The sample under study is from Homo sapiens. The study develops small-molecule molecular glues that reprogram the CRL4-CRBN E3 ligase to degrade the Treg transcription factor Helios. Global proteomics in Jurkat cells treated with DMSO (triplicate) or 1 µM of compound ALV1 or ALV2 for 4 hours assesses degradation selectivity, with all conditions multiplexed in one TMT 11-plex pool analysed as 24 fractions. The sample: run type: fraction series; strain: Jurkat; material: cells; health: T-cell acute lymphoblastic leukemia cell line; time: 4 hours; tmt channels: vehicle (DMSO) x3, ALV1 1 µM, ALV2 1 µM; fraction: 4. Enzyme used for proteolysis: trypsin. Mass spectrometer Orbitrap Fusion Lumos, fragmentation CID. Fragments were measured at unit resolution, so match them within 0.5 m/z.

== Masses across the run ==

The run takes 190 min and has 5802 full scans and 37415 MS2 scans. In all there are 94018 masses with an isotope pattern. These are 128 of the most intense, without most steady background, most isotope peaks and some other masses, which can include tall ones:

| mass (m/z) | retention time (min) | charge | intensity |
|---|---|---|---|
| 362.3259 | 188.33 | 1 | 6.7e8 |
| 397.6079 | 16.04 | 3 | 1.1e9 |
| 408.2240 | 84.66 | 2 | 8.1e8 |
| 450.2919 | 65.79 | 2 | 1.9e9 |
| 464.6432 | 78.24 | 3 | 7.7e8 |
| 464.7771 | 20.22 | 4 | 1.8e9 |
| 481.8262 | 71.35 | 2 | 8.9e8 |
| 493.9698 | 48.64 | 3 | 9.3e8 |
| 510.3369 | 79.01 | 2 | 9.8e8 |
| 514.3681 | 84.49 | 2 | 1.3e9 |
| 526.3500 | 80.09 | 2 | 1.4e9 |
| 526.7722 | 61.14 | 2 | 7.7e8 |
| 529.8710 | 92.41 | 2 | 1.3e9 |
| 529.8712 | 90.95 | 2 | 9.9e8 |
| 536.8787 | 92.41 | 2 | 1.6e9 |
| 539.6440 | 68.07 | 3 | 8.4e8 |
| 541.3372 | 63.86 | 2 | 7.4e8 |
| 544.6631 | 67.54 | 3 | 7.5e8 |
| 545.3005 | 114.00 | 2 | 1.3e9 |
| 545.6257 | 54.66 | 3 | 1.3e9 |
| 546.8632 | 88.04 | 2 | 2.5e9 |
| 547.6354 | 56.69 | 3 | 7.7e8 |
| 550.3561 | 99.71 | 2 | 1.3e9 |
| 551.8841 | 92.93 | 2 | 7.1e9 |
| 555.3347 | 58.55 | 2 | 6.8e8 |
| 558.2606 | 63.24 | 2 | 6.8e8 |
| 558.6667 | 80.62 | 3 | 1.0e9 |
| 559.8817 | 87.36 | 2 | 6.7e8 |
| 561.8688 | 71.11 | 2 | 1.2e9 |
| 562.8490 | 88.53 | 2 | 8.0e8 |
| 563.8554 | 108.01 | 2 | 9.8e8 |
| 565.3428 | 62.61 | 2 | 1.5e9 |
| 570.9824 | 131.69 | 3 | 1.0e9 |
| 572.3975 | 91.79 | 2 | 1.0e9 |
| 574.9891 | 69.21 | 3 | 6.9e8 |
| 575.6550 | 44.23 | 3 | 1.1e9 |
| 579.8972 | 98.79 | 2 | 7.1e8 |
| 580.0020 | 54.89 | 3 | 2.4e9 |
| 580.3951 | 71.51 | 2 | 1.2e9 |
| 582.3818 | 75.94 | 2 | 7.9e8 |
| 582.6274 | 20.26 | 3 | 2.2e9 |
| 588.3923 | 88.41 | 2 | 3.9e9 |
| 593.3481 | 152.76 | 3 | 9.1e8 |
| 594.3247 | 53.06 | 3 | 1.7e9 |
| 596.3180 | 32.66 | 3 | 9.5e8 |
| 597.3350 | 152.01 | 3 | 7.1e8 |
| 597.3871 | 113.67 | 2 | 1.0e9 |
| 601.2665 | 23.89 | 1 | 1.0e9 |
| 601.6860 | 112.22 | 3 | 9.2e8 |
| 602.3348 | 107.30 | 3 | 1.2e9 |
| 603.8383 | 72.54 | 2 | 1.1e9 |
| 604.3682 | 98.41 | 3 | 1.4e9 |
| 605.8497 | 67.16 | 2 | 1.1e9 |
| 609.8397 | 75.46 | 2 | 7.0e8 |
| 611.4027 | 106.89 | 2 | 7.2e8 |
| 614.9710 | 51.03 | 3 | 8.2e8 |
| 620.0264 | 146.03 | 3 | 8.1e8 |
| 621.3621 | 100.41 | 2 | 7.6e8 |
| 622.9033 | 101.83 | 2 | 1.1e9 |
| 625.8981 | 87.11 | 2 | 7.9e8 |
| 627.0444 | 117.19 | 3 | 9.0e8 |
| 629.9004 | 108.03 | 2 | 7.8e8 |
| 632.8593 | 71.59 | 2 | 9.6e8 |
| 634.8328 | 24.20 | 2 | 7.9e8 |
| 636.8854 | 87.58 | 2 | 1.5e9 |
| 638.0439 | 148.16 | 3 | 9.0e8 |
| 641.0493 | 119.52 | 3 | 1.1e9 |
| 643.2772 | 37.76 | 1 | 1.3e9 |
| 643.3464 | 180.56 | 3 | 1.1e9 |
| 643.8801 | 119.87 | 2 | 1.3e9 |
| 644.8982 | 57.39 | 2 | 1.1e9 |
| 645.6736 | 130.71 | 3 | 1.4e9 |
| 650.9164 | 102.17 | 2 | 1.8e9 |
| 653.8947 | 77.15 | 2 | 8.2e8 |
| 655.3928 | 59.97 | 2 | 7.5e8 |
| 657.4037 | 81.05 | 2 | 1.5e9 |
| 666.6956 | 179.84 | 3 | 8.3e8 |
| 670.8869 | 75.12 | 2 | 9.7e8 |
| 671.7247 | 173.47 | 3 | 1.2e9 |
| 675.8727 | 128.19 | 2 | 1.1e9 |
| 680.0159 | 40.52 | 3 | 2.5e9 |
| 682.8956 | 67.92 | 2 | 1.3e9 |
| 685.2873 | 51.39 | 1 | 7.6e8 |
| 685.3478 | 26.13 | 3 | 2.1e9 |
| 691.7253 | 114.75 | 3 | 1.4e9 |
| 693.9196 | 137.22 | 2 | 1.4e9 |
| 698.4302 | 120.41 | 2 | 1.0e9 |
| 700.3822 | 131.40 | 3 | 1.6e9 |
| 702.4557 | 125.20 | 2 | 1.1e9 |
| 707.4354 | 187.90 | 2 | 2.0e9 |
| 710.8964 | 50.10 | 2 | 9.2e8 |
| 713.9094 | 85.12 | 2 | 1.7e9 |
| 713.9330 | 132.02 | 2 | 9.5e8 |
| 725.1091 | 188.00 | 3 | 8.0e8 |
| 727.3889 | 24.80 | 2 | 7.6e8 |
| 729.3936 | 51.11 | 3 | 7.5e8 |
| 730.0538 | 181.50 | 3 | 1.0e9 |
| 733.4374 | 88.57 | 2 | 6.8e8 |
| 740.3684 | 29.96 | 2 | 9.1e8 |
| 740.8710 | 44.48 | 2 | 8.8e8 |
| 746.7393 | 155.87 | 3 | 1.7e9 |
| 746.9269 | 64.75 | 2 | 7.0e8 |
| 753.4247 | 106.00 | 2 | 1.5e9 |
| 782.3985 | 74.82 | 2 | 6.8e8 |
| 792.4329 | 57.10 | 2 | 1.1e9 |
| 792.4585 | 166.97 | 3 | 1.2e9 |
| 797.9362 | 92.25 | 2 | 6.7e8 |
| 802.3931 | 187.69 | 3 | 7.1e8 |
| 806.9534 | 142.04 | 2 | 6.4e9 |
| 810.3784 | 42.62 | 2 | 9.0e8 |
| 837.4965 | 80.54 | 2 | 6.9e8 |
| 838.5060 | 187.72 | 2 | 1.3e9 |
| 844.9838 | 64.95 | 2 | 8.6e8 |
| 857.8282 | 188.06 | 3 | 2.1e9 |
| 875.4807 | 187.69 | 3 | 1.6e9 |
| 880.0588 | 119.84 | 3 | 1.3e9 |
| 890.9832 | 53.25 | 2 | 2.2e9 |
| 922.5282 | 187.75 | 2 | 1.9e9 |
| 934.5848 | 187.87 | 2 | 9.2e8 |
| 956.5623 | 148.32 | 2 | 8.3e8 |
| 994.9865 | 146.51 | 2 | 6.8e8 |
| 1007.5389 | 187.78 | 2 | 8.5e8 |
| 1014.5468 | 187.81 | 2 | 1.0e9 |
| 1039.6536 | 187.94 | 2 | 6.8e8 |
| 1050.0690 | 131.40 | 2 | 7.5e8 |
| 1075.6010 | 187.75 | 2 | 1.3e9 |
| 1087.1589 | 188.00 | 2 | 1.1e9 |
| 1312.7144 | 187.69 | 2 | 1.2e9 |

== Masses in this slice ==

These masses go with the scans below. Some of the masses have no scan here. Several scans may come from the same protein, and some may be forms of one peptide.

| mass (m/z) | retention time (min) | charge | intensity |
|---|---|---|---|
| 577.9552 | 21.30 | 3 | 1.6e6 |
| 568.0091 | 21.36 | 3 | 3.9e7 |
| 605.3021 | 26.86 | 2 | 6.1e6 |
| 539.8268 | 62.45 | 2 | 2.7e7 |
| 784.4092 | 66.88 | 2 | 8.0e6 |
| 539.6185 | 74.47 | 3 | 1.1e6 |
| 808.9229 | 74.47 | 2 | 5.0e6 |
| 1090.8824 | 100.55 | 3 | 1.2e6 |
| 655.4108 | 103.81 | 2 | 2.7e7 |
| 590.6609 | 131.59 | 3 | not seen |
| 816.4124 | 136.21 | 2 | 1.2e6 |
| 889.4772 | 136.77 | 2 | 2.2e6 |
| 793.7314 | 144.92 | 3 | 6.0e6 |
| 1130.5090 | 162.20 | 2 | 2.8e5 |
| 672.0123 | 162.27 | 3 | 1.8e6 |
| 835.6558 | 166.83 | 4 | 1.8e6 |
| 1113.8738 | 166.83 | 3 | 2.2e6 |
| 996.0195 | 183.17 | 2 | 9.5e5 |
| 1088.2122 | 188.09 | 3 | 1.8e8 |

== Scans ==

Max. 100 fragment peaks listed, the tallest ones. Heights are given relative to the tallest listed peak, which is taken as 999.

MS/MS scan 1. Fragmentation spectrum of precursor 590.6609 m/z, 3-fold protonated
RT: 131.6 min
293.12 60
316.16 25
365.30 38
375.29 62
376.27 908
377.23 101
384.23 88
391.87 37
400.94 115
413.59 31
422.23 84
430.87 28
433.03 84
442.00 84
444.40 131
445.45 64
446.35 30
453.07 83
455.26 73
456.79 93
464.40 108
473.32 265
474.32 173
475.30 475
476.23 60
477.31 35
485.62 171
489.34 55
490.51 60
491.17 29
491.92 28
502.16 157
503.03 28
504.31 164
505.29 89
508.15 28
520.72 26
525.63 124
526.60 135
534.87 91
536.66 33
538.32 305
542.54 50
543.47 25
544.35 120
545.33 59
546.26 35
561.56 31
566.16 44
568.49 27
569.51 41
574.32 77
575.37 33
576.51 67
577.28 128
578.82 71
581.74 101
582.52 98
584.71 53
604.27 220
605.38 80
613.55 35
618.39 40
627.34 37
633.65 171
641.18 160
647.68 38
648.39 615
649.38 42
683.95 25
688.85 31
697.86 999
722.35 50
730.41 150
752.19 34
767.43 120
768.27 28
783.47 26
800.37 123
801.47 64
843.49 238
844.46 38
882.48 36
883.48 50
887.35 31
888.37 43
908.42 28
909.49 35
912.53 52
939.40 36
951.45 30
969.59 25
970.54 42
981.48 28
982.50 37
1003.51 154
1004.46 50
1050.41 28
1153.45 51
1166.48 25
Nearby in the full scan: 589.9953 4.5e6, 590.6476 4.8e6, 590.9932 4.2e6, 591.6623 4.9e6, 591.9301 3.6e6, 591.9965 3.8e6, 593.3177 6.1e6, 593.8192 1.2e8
Ranking:
#1 (tmt)-NTVWLC(cam)YEVK(tmt) (99%)
Peak annotations:
y1: 376.27
y1 isotope: 377.23
y4++: 384.23
b5++: 422.23
y5++: 464.40
y2: 475.30
y2 isotope: 476.23
b6++: 502.16
b3: 544.35
b3 isotope: 545.33
y3: 604.27
y3 isotope: 605.38
b8++: 648.39
b9++: 697.86
b4: 730.41
y4: 767.43
y4 isotope: 768.27
b5: 843.49
b5 isotope: 844.46
b6: 1003.51
b6 isotope: 1004.46

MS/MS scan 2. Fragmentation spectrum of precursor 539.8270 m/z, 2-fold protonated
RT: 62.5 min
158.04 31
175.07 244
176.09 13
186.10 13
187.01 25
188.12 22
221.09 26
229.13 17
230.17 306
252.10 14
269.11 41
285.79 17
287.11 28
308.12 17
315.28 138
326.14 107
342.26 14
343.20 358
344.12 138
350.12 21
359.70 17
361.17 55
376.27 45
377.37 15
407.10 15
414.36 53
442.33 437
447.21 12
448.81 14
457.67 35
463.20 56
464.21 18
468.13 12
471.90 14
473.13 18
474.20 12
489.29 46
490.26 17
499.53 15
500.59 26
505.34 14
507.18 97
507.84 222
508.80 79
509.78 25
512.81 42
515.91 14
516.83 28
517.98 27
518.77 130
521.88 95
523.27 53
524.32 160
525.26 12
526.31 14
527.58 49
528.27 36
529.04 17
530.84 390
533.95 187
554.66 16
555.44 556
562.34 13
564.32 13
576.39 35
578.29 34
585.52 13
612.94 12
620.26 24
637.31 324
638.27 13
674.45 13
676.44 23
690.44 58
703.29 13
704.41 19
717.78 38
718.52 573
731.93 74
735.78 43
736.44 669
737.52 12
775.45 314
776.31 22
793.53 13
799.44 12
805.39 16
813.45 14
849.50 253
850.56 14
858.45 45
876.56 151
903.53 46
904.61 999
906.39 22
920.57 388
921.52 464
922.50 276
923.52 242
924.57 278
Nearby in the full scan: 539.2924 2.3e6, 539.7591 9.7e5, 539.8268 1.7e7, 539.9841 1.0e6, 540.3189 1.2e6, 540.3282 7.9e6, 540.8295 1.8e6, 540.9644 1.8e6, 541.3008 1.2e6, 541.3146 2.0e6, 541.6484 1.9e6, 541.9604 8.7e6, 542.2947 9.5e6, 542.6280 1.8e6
Ranking:
#1 (tmt)-LVLYGER (99%)
Peak annotations:
y1-NH3: 158.04
y1: 175.07
y2-NH3: 287.11
a1: 315.28
b1: 343.20
y3: 361.17
a2: 414.36
b2: 442.33
y4-NH3: 507.18
y4: 524.32
y4 isotope: 525.26
prec-H2O++: 530.84
b3: 555.44
y5-NH3: 620.26
y5: 637.31
y5 isotope: 638.27
b4: 718.52
y6: 736.44
y6 isotope: 737.52
b5: 775.45
b5 isotope: 776.31
a6: 876.56
b6: 904.61

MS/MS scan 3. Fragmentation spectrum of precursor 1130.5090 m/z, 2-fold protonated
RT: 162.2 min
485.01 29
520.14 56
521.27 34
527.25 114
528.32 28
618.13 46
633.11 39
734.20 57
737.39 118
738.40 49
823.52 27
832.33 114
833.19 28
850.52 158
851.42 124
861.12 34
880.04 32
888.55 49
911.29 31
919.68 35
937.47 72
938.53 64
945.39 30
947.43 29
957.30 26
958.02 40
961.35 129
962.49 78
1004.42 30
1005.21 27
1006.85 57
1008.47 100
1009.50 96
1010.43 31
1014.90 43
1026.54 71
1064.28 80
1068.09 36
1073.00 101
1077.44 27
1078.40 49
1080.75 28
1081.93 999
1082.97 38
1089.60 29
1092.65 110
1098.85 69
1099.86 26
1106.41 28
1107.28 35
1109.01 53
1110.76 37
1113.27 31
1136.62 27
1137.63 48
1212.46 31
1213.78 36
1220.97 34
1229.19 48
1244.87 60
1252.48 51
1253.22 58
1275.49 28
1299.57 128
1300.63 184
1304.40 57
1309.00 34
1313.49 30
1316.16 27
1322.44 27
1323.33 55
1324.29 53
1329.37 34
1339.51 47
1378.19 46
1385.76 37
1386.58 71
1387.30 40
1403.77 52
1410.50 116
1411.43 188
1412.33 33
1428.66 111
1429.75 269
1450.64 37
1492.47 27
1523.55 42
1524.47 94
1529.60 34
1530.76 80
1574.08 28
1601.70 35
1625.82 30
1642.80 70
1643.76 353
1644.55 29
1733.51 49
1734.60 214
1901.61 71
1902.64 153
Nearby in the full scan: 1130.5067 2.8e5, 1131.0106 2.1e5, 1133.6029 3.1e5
Ranking:
#1 (tmt)-EPAPLLSAQYETLS(ph)DSDD (50%)
#2 (tmt)-EPAPLLSAQYETLSDS(ph)DD (45%)
The site of the modification is ambiguous.
Peak annotations (best match):
y5-H3PO4: 520.14
b3: 527.25
b3 isotope: 528.32
y5: 618.13
y6-H3PO4: 633.11
y7-H3PO4: 734.20
b5: 737.39
b5 isotope: 738.40
y7 or b6-H2O: 832.33
b6: 850.52
b7: 937.47
y8: 961.35
y8 isotope: 962.49
b8: 1008.47
y9-H3PO4: 1026.54
prec-H3PO4++: 1081.93
y9-H2O: 1106.41
b9: 1136.62
y10: 1252.48
b10: 1299.57
y11: 1323.33
y11 isotope: 1324.29
y12: 1410.50
b11: 1428.66
y13: 1523.55
b13-NH3: 1625.82
b13: 1642.80

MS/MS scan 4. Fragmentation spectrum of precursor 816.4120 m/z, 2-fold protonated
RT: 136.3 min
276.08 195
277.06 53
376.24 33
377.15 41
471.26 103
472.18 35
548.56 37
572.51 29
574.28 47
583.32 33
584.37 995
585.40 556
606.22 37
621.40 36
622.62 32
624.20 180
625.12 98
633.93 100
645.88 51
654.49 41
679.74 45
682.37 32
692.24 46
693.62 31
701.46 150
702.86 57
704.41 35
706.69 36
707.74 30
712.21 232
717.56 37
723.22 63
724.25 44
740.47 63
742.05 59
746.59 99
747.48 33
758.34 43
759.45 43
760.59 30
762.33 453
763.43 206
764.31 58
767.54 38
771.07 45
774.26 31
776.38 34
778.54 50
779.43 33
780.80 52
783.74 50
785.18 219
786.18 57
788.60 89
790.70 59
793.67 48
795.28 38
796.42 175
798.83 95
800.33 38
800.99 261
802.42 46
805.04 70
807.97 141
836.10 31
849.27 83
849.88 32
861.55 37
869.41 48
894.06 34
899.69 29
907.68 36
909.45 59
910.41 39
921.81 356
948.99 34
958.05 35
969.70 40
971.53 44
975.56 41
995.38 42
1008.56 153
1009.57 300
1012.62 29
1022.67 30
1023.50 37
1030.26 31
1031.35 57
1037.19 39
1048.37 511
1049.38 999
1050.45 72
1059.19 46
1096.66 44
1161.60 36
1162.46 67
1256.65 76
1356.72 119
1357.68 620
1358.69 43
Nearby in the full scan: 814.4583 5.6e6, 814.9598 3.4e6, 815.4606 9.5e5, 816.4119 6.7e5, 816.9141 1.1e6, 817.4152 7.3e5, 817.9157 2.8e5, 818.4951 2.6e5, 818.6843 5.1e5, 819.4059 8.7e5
Ranking:
#1 (tmt)-AAVIPPMVSC(cam)TPC(cam) (99%)
Peak annotations:
y2: 276.08
y3: 377.15
b3: 471.26
b3 isotope: 472.18
b4: 584.37
y5-H2O: 606.22
y5: 624.20
y5 isotope: 625.12
y6: 723.22
b6: 778.54
b7: 909.45
b7 isotope: 910.41
b8: 1008.56
y9: 1048.37
b11: 1356.72

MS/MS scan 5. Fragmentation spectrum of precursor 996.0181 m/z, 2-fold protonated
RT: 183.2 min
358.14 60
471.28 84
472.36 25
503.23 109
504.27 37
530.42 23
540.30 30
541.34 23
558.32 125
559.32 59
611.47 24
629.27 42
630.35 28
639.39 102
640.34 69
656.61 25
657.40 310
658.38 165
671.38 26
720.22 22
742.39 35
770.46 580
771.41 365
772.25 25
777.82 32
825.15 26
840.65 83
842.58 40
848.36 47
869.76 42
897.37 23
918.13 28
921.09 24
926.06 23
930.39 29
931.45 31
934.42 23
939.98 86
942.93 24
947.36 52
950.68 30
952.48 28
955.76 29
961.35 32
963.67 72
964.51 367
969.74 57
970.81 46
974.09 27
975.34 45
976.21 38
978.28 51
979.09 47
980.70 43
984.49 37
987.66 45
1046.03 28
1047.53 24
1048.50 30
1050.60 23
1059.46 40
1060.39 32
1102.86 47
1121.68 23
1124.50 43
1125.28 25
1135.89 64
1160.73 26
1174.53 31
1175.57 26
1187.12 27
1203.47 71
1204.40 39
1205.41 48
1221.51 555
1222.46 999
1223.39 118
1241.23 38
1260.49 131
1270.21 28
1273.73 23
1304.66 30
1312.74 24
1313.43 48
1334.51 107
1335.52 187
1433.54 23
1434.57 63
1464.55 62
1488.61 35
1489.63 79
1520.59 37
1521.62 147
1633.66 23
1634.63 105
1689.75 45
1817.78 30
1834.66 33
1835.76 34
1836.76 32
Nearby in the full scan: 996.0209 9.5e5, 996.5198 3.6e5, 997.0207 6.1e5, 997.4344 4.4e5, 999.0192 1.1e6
Ranking:
#1 (tmt)-QLSVIPPMMFDAEQR (99%)
Peak annotations:
b1: 358.14
b2: 471.28
b2 isotope: 472.36
y4: 503.23
y4 isotope: 504.27
b3-H2O: 540.30
b3: 558.32
b3 isotope: 559.32
b4-H2O: 639.39
b4: 657.40
b4 isotope: 658.38
a5: 742.39
b5: 770.46
b5 isotope: 771.41
b7: 964.51
y9: 1124.50
y10-H2O: 1203.47
y10: 1221.51
y11: 1334.51

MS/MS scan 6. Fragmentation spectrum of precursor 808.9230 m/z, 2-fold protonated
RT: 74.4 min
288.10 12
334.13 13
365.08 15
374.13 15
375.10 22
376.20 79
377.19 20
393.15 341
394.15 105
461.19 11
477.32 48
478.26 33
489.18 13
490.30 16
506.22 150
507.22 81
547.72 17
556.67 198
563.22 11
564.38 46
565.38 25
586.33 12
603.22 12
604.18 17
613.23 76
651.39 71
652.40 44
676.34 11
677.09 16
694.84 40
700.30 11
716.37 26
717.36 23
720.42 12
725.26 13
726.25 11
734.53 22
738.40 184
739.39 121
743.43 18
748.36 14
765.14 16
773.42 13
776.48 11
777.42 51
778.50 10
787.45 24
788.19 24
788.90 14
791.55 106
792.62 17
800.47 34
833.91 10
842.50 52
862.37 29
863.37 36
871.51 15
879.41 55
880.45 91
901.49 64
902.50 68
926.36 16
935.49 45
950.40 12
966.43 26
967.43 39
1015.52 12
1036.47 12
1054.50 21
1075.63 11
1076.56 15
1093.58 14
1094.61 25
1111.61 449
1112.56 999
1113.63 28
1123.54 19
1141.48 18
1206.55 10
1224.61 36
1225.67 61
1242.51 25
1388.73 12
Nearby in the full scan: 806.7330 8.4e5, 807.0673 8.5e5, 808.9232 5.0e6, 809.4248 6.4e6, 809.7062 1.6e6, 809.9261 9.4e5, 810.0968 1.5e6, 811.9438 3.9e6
Ranking:
#1 NDYLPLYSSSTK(tmt) (99%)
Peak annotations:
b3-H2O: 375.10
b3: 393.15
b3 isotope: 394.15
y2: 477.32
b4: 506.22
y8++: 556.67
y3: 564.38
y4: 651.39
b6: 716.37
y5: 738.40
b7-NH3: 862.37
b7: 879.41
y6: 901.49
b8: 966.43
y8-NH3: 1094.61
y8: 1111.61
a10: 1112.56

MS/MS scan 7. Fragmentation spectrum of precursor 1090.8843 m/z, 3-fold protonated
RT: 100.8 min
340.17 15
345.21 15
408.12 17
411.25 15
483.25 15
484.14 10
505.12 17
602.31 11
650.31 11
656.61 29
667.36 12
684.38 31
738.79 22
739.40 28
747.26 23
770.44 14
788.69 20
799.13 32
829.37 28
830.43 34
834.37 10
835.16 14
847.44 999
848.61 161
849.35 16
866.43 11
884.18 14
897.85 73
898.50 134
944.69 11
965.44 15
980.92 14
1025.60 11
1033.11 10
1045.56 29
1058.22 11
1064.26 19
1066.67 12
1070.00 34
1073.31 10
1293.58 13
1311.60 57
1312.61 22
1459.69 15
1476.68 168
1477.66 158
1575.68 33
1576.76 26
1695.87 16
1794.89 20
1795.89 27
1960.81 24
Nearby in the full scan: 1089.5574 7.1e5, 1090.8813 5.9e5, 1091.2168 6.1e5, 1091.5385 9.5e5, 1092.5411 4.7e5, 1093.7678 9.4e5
Ranking:
#1 (tmt)-VEDHGVVMSQPMGVVPGTANTSVVTSGETR (90%)
Peak annotations:
y6: 650.31
b10++: 656.61
y15++: 738.79
b13++: 799.13
y8-H2O: 830.43
b6: 866.43
b15++: 897.85
b7: 965.44
b10: 1311.60
b10 isotope: 1312.61
y15: 1476.68
y15 isotope: 1477.66
y16: 1575.68
y16 isotope: 1576.76
b15: 1794.89
b15 isotope: 1795.89

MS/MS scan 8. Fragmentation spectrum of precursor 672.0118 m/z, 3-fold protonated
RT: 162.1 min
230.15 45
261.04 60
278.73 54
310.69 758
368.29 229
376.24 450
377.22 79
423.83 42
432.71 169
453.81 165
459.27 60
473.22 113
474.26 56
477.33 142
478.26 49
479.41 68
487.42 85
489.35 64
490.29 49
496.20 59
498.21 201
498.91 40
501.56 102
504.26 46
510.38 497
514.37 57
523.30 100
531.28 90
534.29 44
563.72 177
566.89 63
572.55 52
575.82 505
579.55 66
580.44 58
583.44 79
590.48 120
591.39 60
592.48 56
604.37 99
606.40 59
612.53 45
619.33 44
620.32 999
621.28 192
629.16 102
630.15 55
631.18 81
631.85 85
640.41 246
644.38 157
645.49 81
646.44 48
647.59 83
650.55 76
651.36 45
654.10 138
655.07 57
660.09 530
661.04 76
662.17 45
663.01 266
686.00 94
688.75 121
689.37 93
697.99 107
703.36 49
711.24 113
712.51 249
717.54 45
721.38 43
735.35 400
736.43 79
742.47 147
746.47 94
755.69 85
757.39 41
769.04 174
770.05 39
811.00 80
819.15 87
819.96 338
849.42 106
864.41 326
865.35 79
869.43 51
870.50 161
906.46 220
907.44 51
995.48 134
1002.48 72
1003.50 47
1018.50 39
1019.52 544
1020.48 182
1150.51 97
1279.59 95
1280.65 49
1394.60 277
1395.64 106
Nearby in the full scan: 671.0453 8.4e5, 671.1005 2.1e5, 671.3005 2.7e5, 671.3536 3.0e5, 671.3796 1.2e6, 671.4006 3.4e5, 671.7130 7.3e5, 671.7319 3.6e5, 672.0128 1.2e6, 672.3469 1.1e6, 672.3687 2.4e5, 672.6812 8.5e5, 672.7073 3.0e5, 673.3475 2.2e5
Ranking:
#1 (tmt)-FINMNGLMEDPM(ox)K(tmt) (99%)
Peak annotations:
y3++: 310.69
y4++ or b4++: 368.29
y1: 376.24
y5++: 432.71
b6++: 453.81
y6++: 498.21
b7++: 510.38
y2: 523.30
b8-H2O++: 566.89
b8++: 575.82
y8++: 583.44
b3: 604.37
y3: 620.32
y3 isotope: 621.28
y9++ or b9++: 640.41
b10-H2O++: 688.75
b10++: 697.99
y4 or b4: 735.35
b11++: 746.47
b5: 849.42
y5: 864.41
y5 isotope: 865.35
b6: 906.46
b6 isotope: 907.44
y6: 995.48
b7-NH3: 1002.48
b7-NH3 isotope: 1003.50
b7: 1019.52
b7 isotope: 1020.48
b8: 1150.51
y9 or b9: 1279.59
b10: 1394.60
b10 isotope: 1395.64

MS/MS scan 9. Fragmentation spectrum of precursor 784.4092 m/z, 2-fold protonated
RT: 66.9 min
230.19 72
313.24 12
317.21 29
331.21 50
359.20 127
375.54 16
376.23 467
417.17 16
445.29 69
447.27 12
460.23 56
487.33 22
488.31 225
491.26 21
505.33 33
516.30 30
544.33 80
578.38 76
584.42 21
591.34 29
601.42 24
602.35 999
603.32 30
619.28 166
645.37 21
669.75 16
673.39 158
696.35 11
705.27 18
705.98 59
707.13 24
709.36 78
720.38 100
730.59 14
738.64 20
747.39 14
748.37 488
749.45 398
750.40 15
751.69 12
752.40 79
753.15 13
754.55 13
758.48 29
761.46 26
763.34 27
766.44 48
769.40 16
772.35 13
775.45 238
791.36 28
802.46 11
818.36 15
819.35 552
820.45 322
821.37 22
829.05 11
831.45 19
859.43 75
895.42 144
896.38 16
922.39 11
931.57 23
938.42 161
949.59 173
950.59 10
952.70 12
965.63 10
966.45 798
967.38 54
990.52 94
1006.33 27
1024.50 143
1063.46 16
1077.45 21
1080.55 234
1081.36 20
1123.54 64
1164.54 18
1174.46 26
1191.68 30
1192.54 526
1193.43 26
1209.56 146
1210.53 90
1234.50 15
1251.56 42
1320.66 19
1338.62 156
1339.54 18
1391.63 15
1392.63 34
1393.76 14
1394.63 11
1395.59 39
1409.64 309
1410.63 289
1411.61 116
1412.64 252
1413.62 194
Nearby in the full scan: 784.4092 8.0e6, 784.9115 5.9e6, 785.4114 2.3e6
Ranking:
#1 (tmt)-EEMEAFPEK(tmt) (99%)
Peak annotations:
a1: 331.21
b1: 359.20
y1: 376.23
a2: 460.23
y2-H2O: 487.33
b2 or y2-NH3: 488.31
y2: 505.33
y3-H2O: 584.42
a3: 591.34
b3-H2O: 601.42
y3: 602.35
y3 isotope: 603.32
b3: 619.28
a4: 720.38
b4: 748.37
y4: 749.45
y4 isotope: 750.40
prec-H2O++: 775.45
a5: 791.36
b5: 819.35
y5: 820.45
y5 isotope: 821.37
y6-H2O: 931.57
a6: 938.42
y6: 949.59
y6 isotope: 950.59
b6: 966.45
b6 isotope: 967.38
y7: 1080.55
y7 isotope: 1081.36
b8-H2O: 1174.46
y8-H2O: 1191.68
b8: 1192.54
b8 isotope: 1193.43
y8: 1209.56
y8 isotope: 1210.53

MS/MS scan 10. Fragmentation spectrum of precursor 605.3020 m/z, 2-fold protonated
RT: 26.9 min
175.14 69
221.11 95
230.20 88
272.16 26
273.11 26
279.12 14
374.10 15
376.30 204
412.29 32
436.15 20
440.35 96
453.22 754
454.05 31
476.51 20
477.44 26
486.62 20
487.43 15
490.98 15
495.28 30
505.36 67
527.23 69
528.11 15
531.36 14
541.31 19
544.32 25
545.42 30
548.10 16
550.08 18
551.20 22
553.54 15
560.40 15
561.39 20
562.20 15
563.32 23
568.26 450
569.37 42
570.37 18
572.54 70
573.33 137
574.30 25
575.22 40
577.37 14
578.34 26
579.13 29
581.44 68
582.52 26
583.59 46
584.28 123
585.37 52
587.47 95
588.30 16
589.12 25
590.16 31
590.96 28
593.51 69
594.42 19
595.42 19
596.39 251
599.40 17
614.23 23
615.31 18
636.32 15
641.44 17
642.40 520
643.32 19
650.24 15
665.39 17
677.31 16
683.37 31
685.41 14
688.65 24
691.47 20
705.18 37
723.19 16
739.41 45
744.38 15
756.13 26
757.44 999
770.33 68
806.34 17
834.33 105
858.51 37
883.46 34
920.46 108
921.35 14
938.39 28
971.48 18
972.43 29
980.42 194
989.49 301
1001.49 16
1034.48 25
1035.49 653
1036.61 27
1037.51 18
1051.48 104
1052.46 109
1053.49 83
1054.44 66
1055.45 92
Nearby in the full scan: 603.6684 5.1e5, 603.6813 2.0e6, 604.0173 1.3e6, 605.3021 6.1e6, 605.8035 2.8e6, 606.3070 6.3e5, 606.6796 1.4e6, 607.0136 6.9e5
Ranking:
#1 (tmt)-PLSDDYDR (99%)
Peak annotations:
y1: 175.14
y2-H2O: 272.16
a2: 412.29
y3-NH3: 436.15
b2: 440.35
y3: 453.22
y3 isotope: 454.05
y4-NH3: 551.20
y4: 568.26
y4 isotope: 569.37
prec-H2O++: 596.39
b4: 642.40
b4 isotope: 643.32
y5: 683.37
b5-H2O: 739.41
b5: 757.44
y6: 770.33
y7: 883.46
b6: 920.46
b6 isotope: 921.35
b7: 1035.49
b7 isotope: 1036.61

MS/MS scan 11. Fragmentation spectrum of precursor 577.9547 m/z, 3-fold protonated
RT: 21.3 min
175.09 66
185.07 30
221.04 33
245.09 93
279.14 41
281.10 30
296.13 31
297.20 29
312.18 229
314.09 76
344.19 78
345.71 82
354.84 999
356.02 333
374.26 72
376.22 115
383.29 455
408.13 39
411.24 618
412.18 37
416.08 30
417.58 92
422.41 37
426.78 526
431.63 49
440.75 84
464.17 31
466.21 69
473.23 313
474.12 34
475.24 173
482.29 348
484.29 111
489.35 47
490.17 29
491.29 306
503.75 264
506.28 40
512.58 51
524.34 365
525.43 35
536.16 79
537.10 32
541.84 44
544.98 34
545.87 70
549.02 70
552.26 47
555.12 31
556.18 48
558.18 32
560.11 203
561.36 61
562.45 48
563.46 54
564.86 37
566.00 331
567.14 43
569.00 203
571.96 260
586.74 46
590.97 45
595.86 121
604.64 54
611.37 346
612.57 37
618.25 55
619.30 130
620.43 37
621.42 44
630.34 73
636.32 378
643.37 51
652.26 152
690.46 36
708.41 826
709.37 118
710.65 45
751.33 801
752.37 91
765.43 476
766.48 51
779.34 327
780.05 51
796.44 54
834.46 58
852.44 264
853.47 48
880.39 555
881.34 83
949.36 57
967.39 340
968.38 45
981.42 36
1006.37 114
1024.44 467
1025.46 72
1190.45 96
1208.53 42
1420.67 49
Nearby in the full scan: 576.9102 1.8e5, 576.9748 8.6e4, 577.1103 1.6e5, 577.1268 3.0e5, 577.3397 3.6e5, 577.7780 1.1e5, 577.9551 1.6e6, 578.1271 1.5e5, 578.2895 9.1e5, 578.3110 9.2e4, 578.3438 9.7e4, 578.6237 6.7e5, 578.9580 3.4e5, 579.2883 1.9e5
Ranking:
#1 (tmt)-SEDDM(ox)GTDFIK(tmt) (70%)
Peak annotations:
y2++: 245.09
y1: 376.22
y5-H2O++: 417.58
y5++: 426.78
b6++: 440.75
b7-H2O++: 482.29
y2: 489.35
b7++: 491.29
prec-H2O+++: 571.96
y3-NH3: 619.30
y3-NH3 isotope: 620.43
y3: 636.32
y10++: 708.41
y4: 751.33
y4 isotope: 752.37
y5: 852.44
y5 isotope: 853.47
b6: 880.39
b6 isotope: 881.34
b7: 981.42

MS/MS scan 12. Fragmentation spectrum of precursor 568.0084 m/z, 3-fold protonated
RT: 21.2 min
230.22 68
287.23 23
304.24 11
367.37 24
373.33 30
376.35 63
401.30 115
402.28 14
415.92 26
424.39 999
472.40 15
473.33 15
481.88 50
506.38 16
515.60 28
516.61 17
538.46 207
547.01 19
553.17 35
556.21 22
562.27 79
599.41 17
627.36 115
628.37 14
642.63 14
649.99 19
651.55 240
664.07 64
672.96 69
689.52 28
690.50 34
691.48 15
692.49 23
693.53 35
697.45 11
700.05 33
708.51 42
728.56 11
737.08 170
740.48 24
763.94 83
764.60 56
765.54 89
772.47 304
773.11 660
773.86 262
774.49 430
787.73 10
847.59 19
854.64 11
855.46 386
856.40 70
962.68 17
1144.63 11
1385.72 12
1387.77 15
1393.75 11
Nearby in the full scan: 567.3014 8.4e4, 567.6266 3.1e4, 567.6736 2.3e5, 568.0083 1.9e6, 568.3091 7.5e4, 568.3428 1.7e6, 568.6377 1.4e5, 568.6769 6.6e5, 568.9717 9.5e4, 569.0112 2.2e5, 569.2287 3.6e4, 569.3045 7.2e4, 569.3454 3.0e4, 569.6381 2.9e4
Ranking:
#1 (tmt)-GNPEIDNK(tmt)K(tmt) (99%)
Peak annotations:
b1: 287.23
y2++: 367.37
a2: 373.33
y1: 376.35
b2: 401.30
b2 isotope: 402.28
y3++: 424.39
y4++: 481.88
y5++: 538.46
prec-H2O+++: 562.27
b4: 627.36
b4 isotope: 628.37
y7++: 651.55
b8++: 664.07
y8++: 708.51
b5: 740.48
b6: 855.46
b6 isotope: 856.40
y4: 962.68

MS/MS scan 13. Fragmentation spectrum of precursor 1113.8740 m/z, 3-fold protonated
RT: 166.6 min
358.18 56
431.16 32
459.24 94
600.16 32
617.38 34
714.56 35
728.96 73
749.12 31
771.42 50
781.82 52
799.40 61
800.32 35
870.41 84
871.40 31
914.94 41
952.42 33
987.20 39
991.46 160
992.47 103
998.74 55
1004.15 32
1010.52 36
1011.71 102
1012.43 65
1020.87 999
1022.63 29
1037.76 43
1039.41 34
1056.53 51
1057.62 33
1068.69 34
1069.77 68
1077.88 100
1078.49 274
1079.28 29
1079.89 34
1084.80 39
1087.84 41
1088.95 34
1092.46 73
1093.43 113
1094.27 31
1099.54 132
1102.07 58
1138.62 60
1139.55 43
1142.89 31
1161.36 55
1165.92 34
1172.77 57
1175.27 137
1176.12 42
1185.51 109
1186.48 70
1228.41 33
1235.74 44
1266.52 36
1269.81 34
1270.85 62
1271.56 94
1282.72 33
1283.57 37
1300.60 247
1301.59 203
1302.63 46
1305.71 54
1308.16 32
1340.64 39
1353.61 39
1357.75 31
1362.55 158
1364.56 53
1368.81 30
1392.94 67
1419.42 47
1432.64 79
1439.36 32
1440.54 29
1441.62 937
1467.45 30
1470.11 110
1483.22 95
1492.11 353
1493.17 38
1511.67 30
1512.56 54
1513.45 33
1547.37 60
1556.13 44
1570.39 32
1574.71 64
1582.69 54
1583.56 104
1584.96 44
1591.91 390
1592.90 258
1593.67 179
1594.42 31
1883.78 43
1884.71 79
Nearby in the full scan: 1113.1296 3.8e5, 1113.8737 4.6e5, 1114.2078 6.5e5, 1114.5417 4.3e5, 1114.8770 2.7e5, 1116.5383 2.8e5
Ranking:
#1 (tmt)-QTPGWAWEDRPSSTGSTQFPYNPLTMR (99%)
Peak annotations:
b1: 358.18
a2: 431.16
b2: 459.24
y5: 617.38
a5: 771.42
b5: 799.40
b5 isotope: 800.32
b6: 870.41
b6 isotope: 871.40
b14++: 914.94
y8: 991.46
y8 isotope: 992.47
y18-H2O++: 1011.71
y18++: 1020.87
b7: 1056.53
b7 isotope: 1057.62
y19++: 1078.49
y9: 1138.62
y9 isotope: 1139.55
b19++: 1175.27
b8: 1185.51
b8 isotope: 1186.48
y21++: 1235.74
y10: 1266.52
y22++: 1271.56
b9-NH3: 1283.57
b9: 1300.60
b9 isotope: 1301.59
b22++: 1362.55
y25++: 1441.62
y26++: 1492.11
y13: 1511.67
b26++: 1583.56
y17: 1883.78

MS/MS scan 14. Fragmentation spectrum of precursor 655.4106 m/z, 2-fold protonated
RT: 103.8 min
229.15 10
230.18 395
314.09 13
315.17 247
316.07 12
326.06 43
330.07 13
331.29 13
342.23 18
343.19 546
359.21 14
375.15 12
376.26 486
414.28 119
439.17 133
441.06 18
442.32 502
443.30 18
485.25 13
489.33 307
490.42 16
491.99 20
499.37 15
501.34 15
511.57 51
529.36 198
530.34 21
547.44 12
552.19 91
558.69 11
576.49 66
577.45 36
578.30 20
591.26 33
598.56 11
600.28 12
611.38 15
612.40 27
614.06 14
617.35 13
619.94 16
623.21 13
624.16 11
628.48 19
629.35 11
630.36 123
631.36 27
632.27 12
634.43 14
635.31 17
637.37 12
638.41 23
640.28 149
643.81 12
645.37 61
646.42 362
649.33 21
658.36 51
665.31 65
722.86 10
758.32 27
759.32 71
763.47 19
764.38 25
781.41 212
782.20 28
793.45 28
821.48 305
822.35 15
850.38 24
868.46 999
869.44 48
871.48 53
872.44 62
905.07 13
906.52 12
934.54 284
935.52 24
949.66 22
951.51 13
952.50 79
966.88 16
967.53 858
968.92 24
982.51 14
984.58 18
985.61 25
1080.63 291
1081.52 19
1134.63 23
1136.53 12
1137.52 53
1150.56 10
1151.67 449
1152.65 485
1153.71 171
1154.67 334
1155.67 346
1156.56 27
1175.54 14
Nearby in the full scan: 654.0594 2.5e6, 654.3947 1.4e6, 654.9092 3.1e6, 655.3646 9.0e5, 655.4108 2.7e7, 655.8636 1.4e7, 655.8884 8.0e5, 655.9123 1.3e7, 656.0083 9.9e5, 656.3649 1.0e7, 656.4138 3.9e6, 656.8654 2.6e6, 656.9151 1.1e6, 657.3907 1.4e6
Ranking:
#1 (tmt)-LVSEYLK(tmt) (99%)
Peak annotations:
a1: 315.17
b1: 343.19
y1: 376.26
a2: 414.28
b2: 442.32
b2 isotope: 443.30
y2: 489.33
y2 isotope: 490.42
b3: 529.36
b3 isotope: 530.34
a4: 630.36
b4-H2O: 640.28
prec-H2O++: 646.42
b4: 658.36
y4-NH3: 764.38
y4: 781.41
a5: 793.45
b5: 821.48
b5 isotope: 822.35
y5-H2O: 850.38
y5: 868.46
y5 isotope: 869.44
b6: 934.54
b6 isotope: 935.52
y6-H2O: 949.66
y6: 967.53

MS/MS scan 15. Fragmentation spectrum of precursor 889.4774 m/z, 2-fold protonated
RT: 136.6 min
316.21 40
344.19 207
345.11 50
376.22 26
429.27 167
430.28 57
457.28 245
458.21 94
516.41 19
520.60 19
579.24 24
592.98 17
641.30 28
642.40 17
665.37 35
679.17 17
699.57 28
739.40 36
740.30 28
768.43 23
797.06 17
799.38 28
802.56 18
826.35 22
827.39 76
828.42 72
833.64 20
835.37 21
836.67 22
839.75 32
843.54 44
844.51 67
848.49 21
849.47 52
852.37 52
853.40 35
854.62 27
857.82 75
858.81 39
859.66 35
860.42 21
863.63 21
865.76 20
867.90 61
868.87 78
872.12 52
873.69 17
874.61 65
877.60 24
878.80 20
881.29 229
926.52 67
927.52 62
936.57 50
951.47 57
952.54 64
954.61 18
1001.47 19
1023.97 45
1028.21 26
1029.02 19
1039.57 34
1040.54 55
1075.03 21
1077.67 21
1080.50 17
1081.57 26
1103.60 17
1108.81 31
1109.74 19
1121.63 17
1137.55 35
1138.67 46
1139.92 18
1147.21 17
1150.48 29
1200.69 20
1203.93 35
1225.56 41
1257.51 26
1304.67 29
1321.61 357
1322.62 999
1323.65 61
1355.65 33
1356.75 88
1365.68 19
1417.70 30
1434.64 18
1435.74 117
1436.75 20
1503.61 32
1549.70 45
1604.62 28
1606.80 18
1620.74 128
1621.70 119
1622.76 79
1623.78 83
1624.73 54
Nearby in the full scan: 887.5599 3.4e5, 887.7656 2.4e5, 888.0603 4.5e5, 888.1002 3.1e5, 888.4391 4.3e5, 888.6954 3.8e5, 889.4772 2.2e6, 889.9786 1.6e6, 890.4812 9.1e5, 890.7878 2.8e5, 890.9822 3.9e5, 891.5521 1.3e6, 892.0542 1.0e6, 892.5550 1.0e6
Ranking:
#1 (tmt)-NLPSGEVLC(cam)GVFTR (99%)
Peak annotations:
a1: 316.21
b1: 344.19
a2: 429.27
b2: 457.28
b2 isotope: 458.21
y5: 579.24
b4: 641.30
y6: 739.40
a6: 799.38
b6: 827.39
y7-NH3: 835.37
y7: 852.37
y7 isotope: 853.40
prec-NH3++: 881.29
b7: 926.52
y8: 951.47
b8: 1039.57
y10: 1137.55
y12-NH3: 1304.67
y12: 1321.61
b11: 1355.65
y13-NH3: 1417.70

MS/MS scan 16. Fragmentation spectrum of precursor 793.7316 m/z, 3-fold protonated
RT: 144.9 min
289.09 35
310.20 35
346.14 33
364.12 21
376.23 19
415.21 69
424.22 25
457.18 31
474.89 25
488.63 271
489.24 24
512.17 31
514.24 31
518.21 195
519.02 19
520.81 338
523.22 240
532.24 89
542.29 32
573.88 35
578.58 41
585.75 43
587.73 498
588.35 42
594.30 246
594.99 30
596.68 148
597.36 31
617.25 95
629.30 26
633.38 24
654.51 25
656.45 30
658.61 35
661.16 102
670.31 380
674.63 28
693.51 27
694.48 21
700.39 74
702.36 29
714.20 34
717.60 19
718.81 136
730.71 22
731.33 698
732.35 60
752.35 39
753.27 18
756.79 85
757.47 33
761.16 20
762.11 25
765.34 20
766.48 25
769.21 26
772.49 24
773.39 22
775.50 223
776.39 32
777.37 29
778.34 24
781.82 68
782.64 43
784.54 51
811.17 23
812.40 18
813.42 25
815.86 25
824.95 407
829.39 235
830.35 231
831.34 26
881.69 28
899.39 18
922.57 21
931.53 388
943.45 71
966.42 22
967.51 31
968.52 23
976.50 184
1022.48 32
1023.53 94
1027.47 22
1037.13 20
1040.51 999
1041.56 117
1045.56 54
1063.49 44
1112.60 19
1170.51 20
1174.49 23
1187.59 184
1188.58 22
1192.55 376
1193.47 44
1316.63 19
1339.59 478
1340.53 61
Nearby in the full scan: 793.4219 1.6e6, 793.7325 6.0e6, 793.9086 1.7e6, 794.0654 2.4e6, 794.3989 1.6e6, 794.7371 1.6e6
Ranking:
#1 (tmt)-GPGTSAEFSEFPLVNVNDNR (99%)
Peak annotations:
y2: 289.09
b8++: 488.63
y4: 518.21
y4 isotope: 519.02
y9++: 520.81
b9++: 532.24
b4: 542.29
b10-H2O++: 587.73
y10++: 594.30
b10++: 596.68
y5: 617.25
b5: 629.30
b11-H2O++: 661.16
b11++: 670.31
b6: 700.39
y12++: 702.36
b12++: 718.81
y6: 731.33
y6 isotope: 732.35
b13++: 775.50
b14++: 824.95
b7: 829.39
y7: 830.35
b16++: 931.53
y8: 943.45
b8: 976.50
y9-H2O: 1022.48
y9-NH3: 1023.53
y9: 1040.51
y9 isotope: 1041.56
b9: 1063.49
b10-H2O: 1174.49
y10: 1187.59
y10 isotope: 1188.58
b10: 1192.55
b10 isotope: 1193.47
y11: 1316.63
b11: 1339.59
b11 isotope: 1340.53

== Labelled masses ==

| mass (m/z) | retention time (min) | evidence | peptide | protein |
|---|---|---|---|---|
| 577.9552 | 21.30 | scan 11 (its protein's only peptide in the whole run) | (tmt)-SEDDM(ox)GTDFIK(tmt) (uncertain) | CABS1, if the peptide is right (rests on one peptide) |
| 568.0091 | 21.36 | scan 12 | (tmt)-GNPEIDNK(tmt)K(tmt) | RNASEH2B |
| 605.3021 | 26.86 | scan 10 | (tmt)-PLSDDYDR | DDX60 |
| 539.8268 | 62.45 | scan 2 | (tmt)-LVLYGER | DDX60 |
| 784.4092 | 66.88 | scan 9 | (tmt)-EEMEAFPEK(tmt) | PSMG4 |
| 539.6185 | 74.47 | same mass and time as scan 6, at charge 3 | NDYLPLYSSSTK(tmt) | ZNF148 |
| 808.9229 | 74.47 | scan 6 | NDYLPLYSSSTK(tmt) | ZNF148 |
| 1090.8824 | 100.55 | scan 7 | (tmt)-VEDHGVVMSQPMGVVPGTANTSVVTSGETR | NCOR1 |
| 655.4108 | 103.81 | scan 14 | (tmt)-LVSEYLK(tmt) | RNASEH2B |
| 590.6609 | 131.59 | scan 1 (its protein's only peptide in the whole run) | (tmt)-NTVWLC(cam)YEVK(tmt) | APOBEC3G (or a close relative) (rests on one peptide) |
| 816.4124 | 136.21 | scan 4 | (tmt)-AAVIPPMVSC(cam)TPC(cam) | NCOR1 |
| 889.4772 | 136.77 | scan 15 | (tmt)-NLPSGEVLC(cam)GVFTR | DDX60 |
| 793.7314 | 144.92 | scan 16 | (tmt)-GPGTSAEFSEFPLVNVNDNR | ZNF148 |
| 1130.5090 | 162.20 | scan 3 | (tmt)-EPAPLLSAQYETLS(ph)DSDD (site uncertain) | NCOR1 |
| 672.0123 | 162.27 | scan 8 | (tmt)-FINMNGLMEDPM(ox)K(tmt) | NCOR1 |
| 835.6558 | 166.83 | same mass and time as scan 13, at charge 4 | (tmt)-QTPGWAWEDRPSSTGSTQFPYNPLTMR | NCOR1 |
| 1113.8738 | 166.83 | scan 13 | (tmt)-QTPGWAWEDRPSSTGSTQFPYNPLTMR | NCOR1 |
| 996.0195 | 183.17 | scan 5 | (tmt)-QLSVIPPMMFDAEQR | NCOR1 |
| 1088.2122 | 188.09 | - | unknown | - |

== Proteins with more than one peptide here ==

- Scans 2, 10 and 15: 3 peptides of Probable ATP-dependent RNA helicase DDX60 (DDX60, Q8IY21). These scans cover residues 507-514, 835-848 and 976-982 of its 1712 residues.
- Scans 3, 4, 5, 7, 8 and 13: 6 peptides of Nuclear receptor corepressor 1 (NCOR1, O75376). These scans cover residues 399-413, 417-429, 934-946, 2279-2308, 2365-2391 and 2423-2440 of its 2440 residues.
- Scans 6 and 16: 2 peptides of Zinc finger protein 148 (ZNF148, Q9UQR1). These scans cover residues 343-354 and 759-778 of its 794 residues.
- Scans 12 and 14: 2 peptides of Ribonuclease H2 subunit B (RNASEH2B, Q5TBB1). These scans cover residues 19-25 and 146-154 of its 312 residues.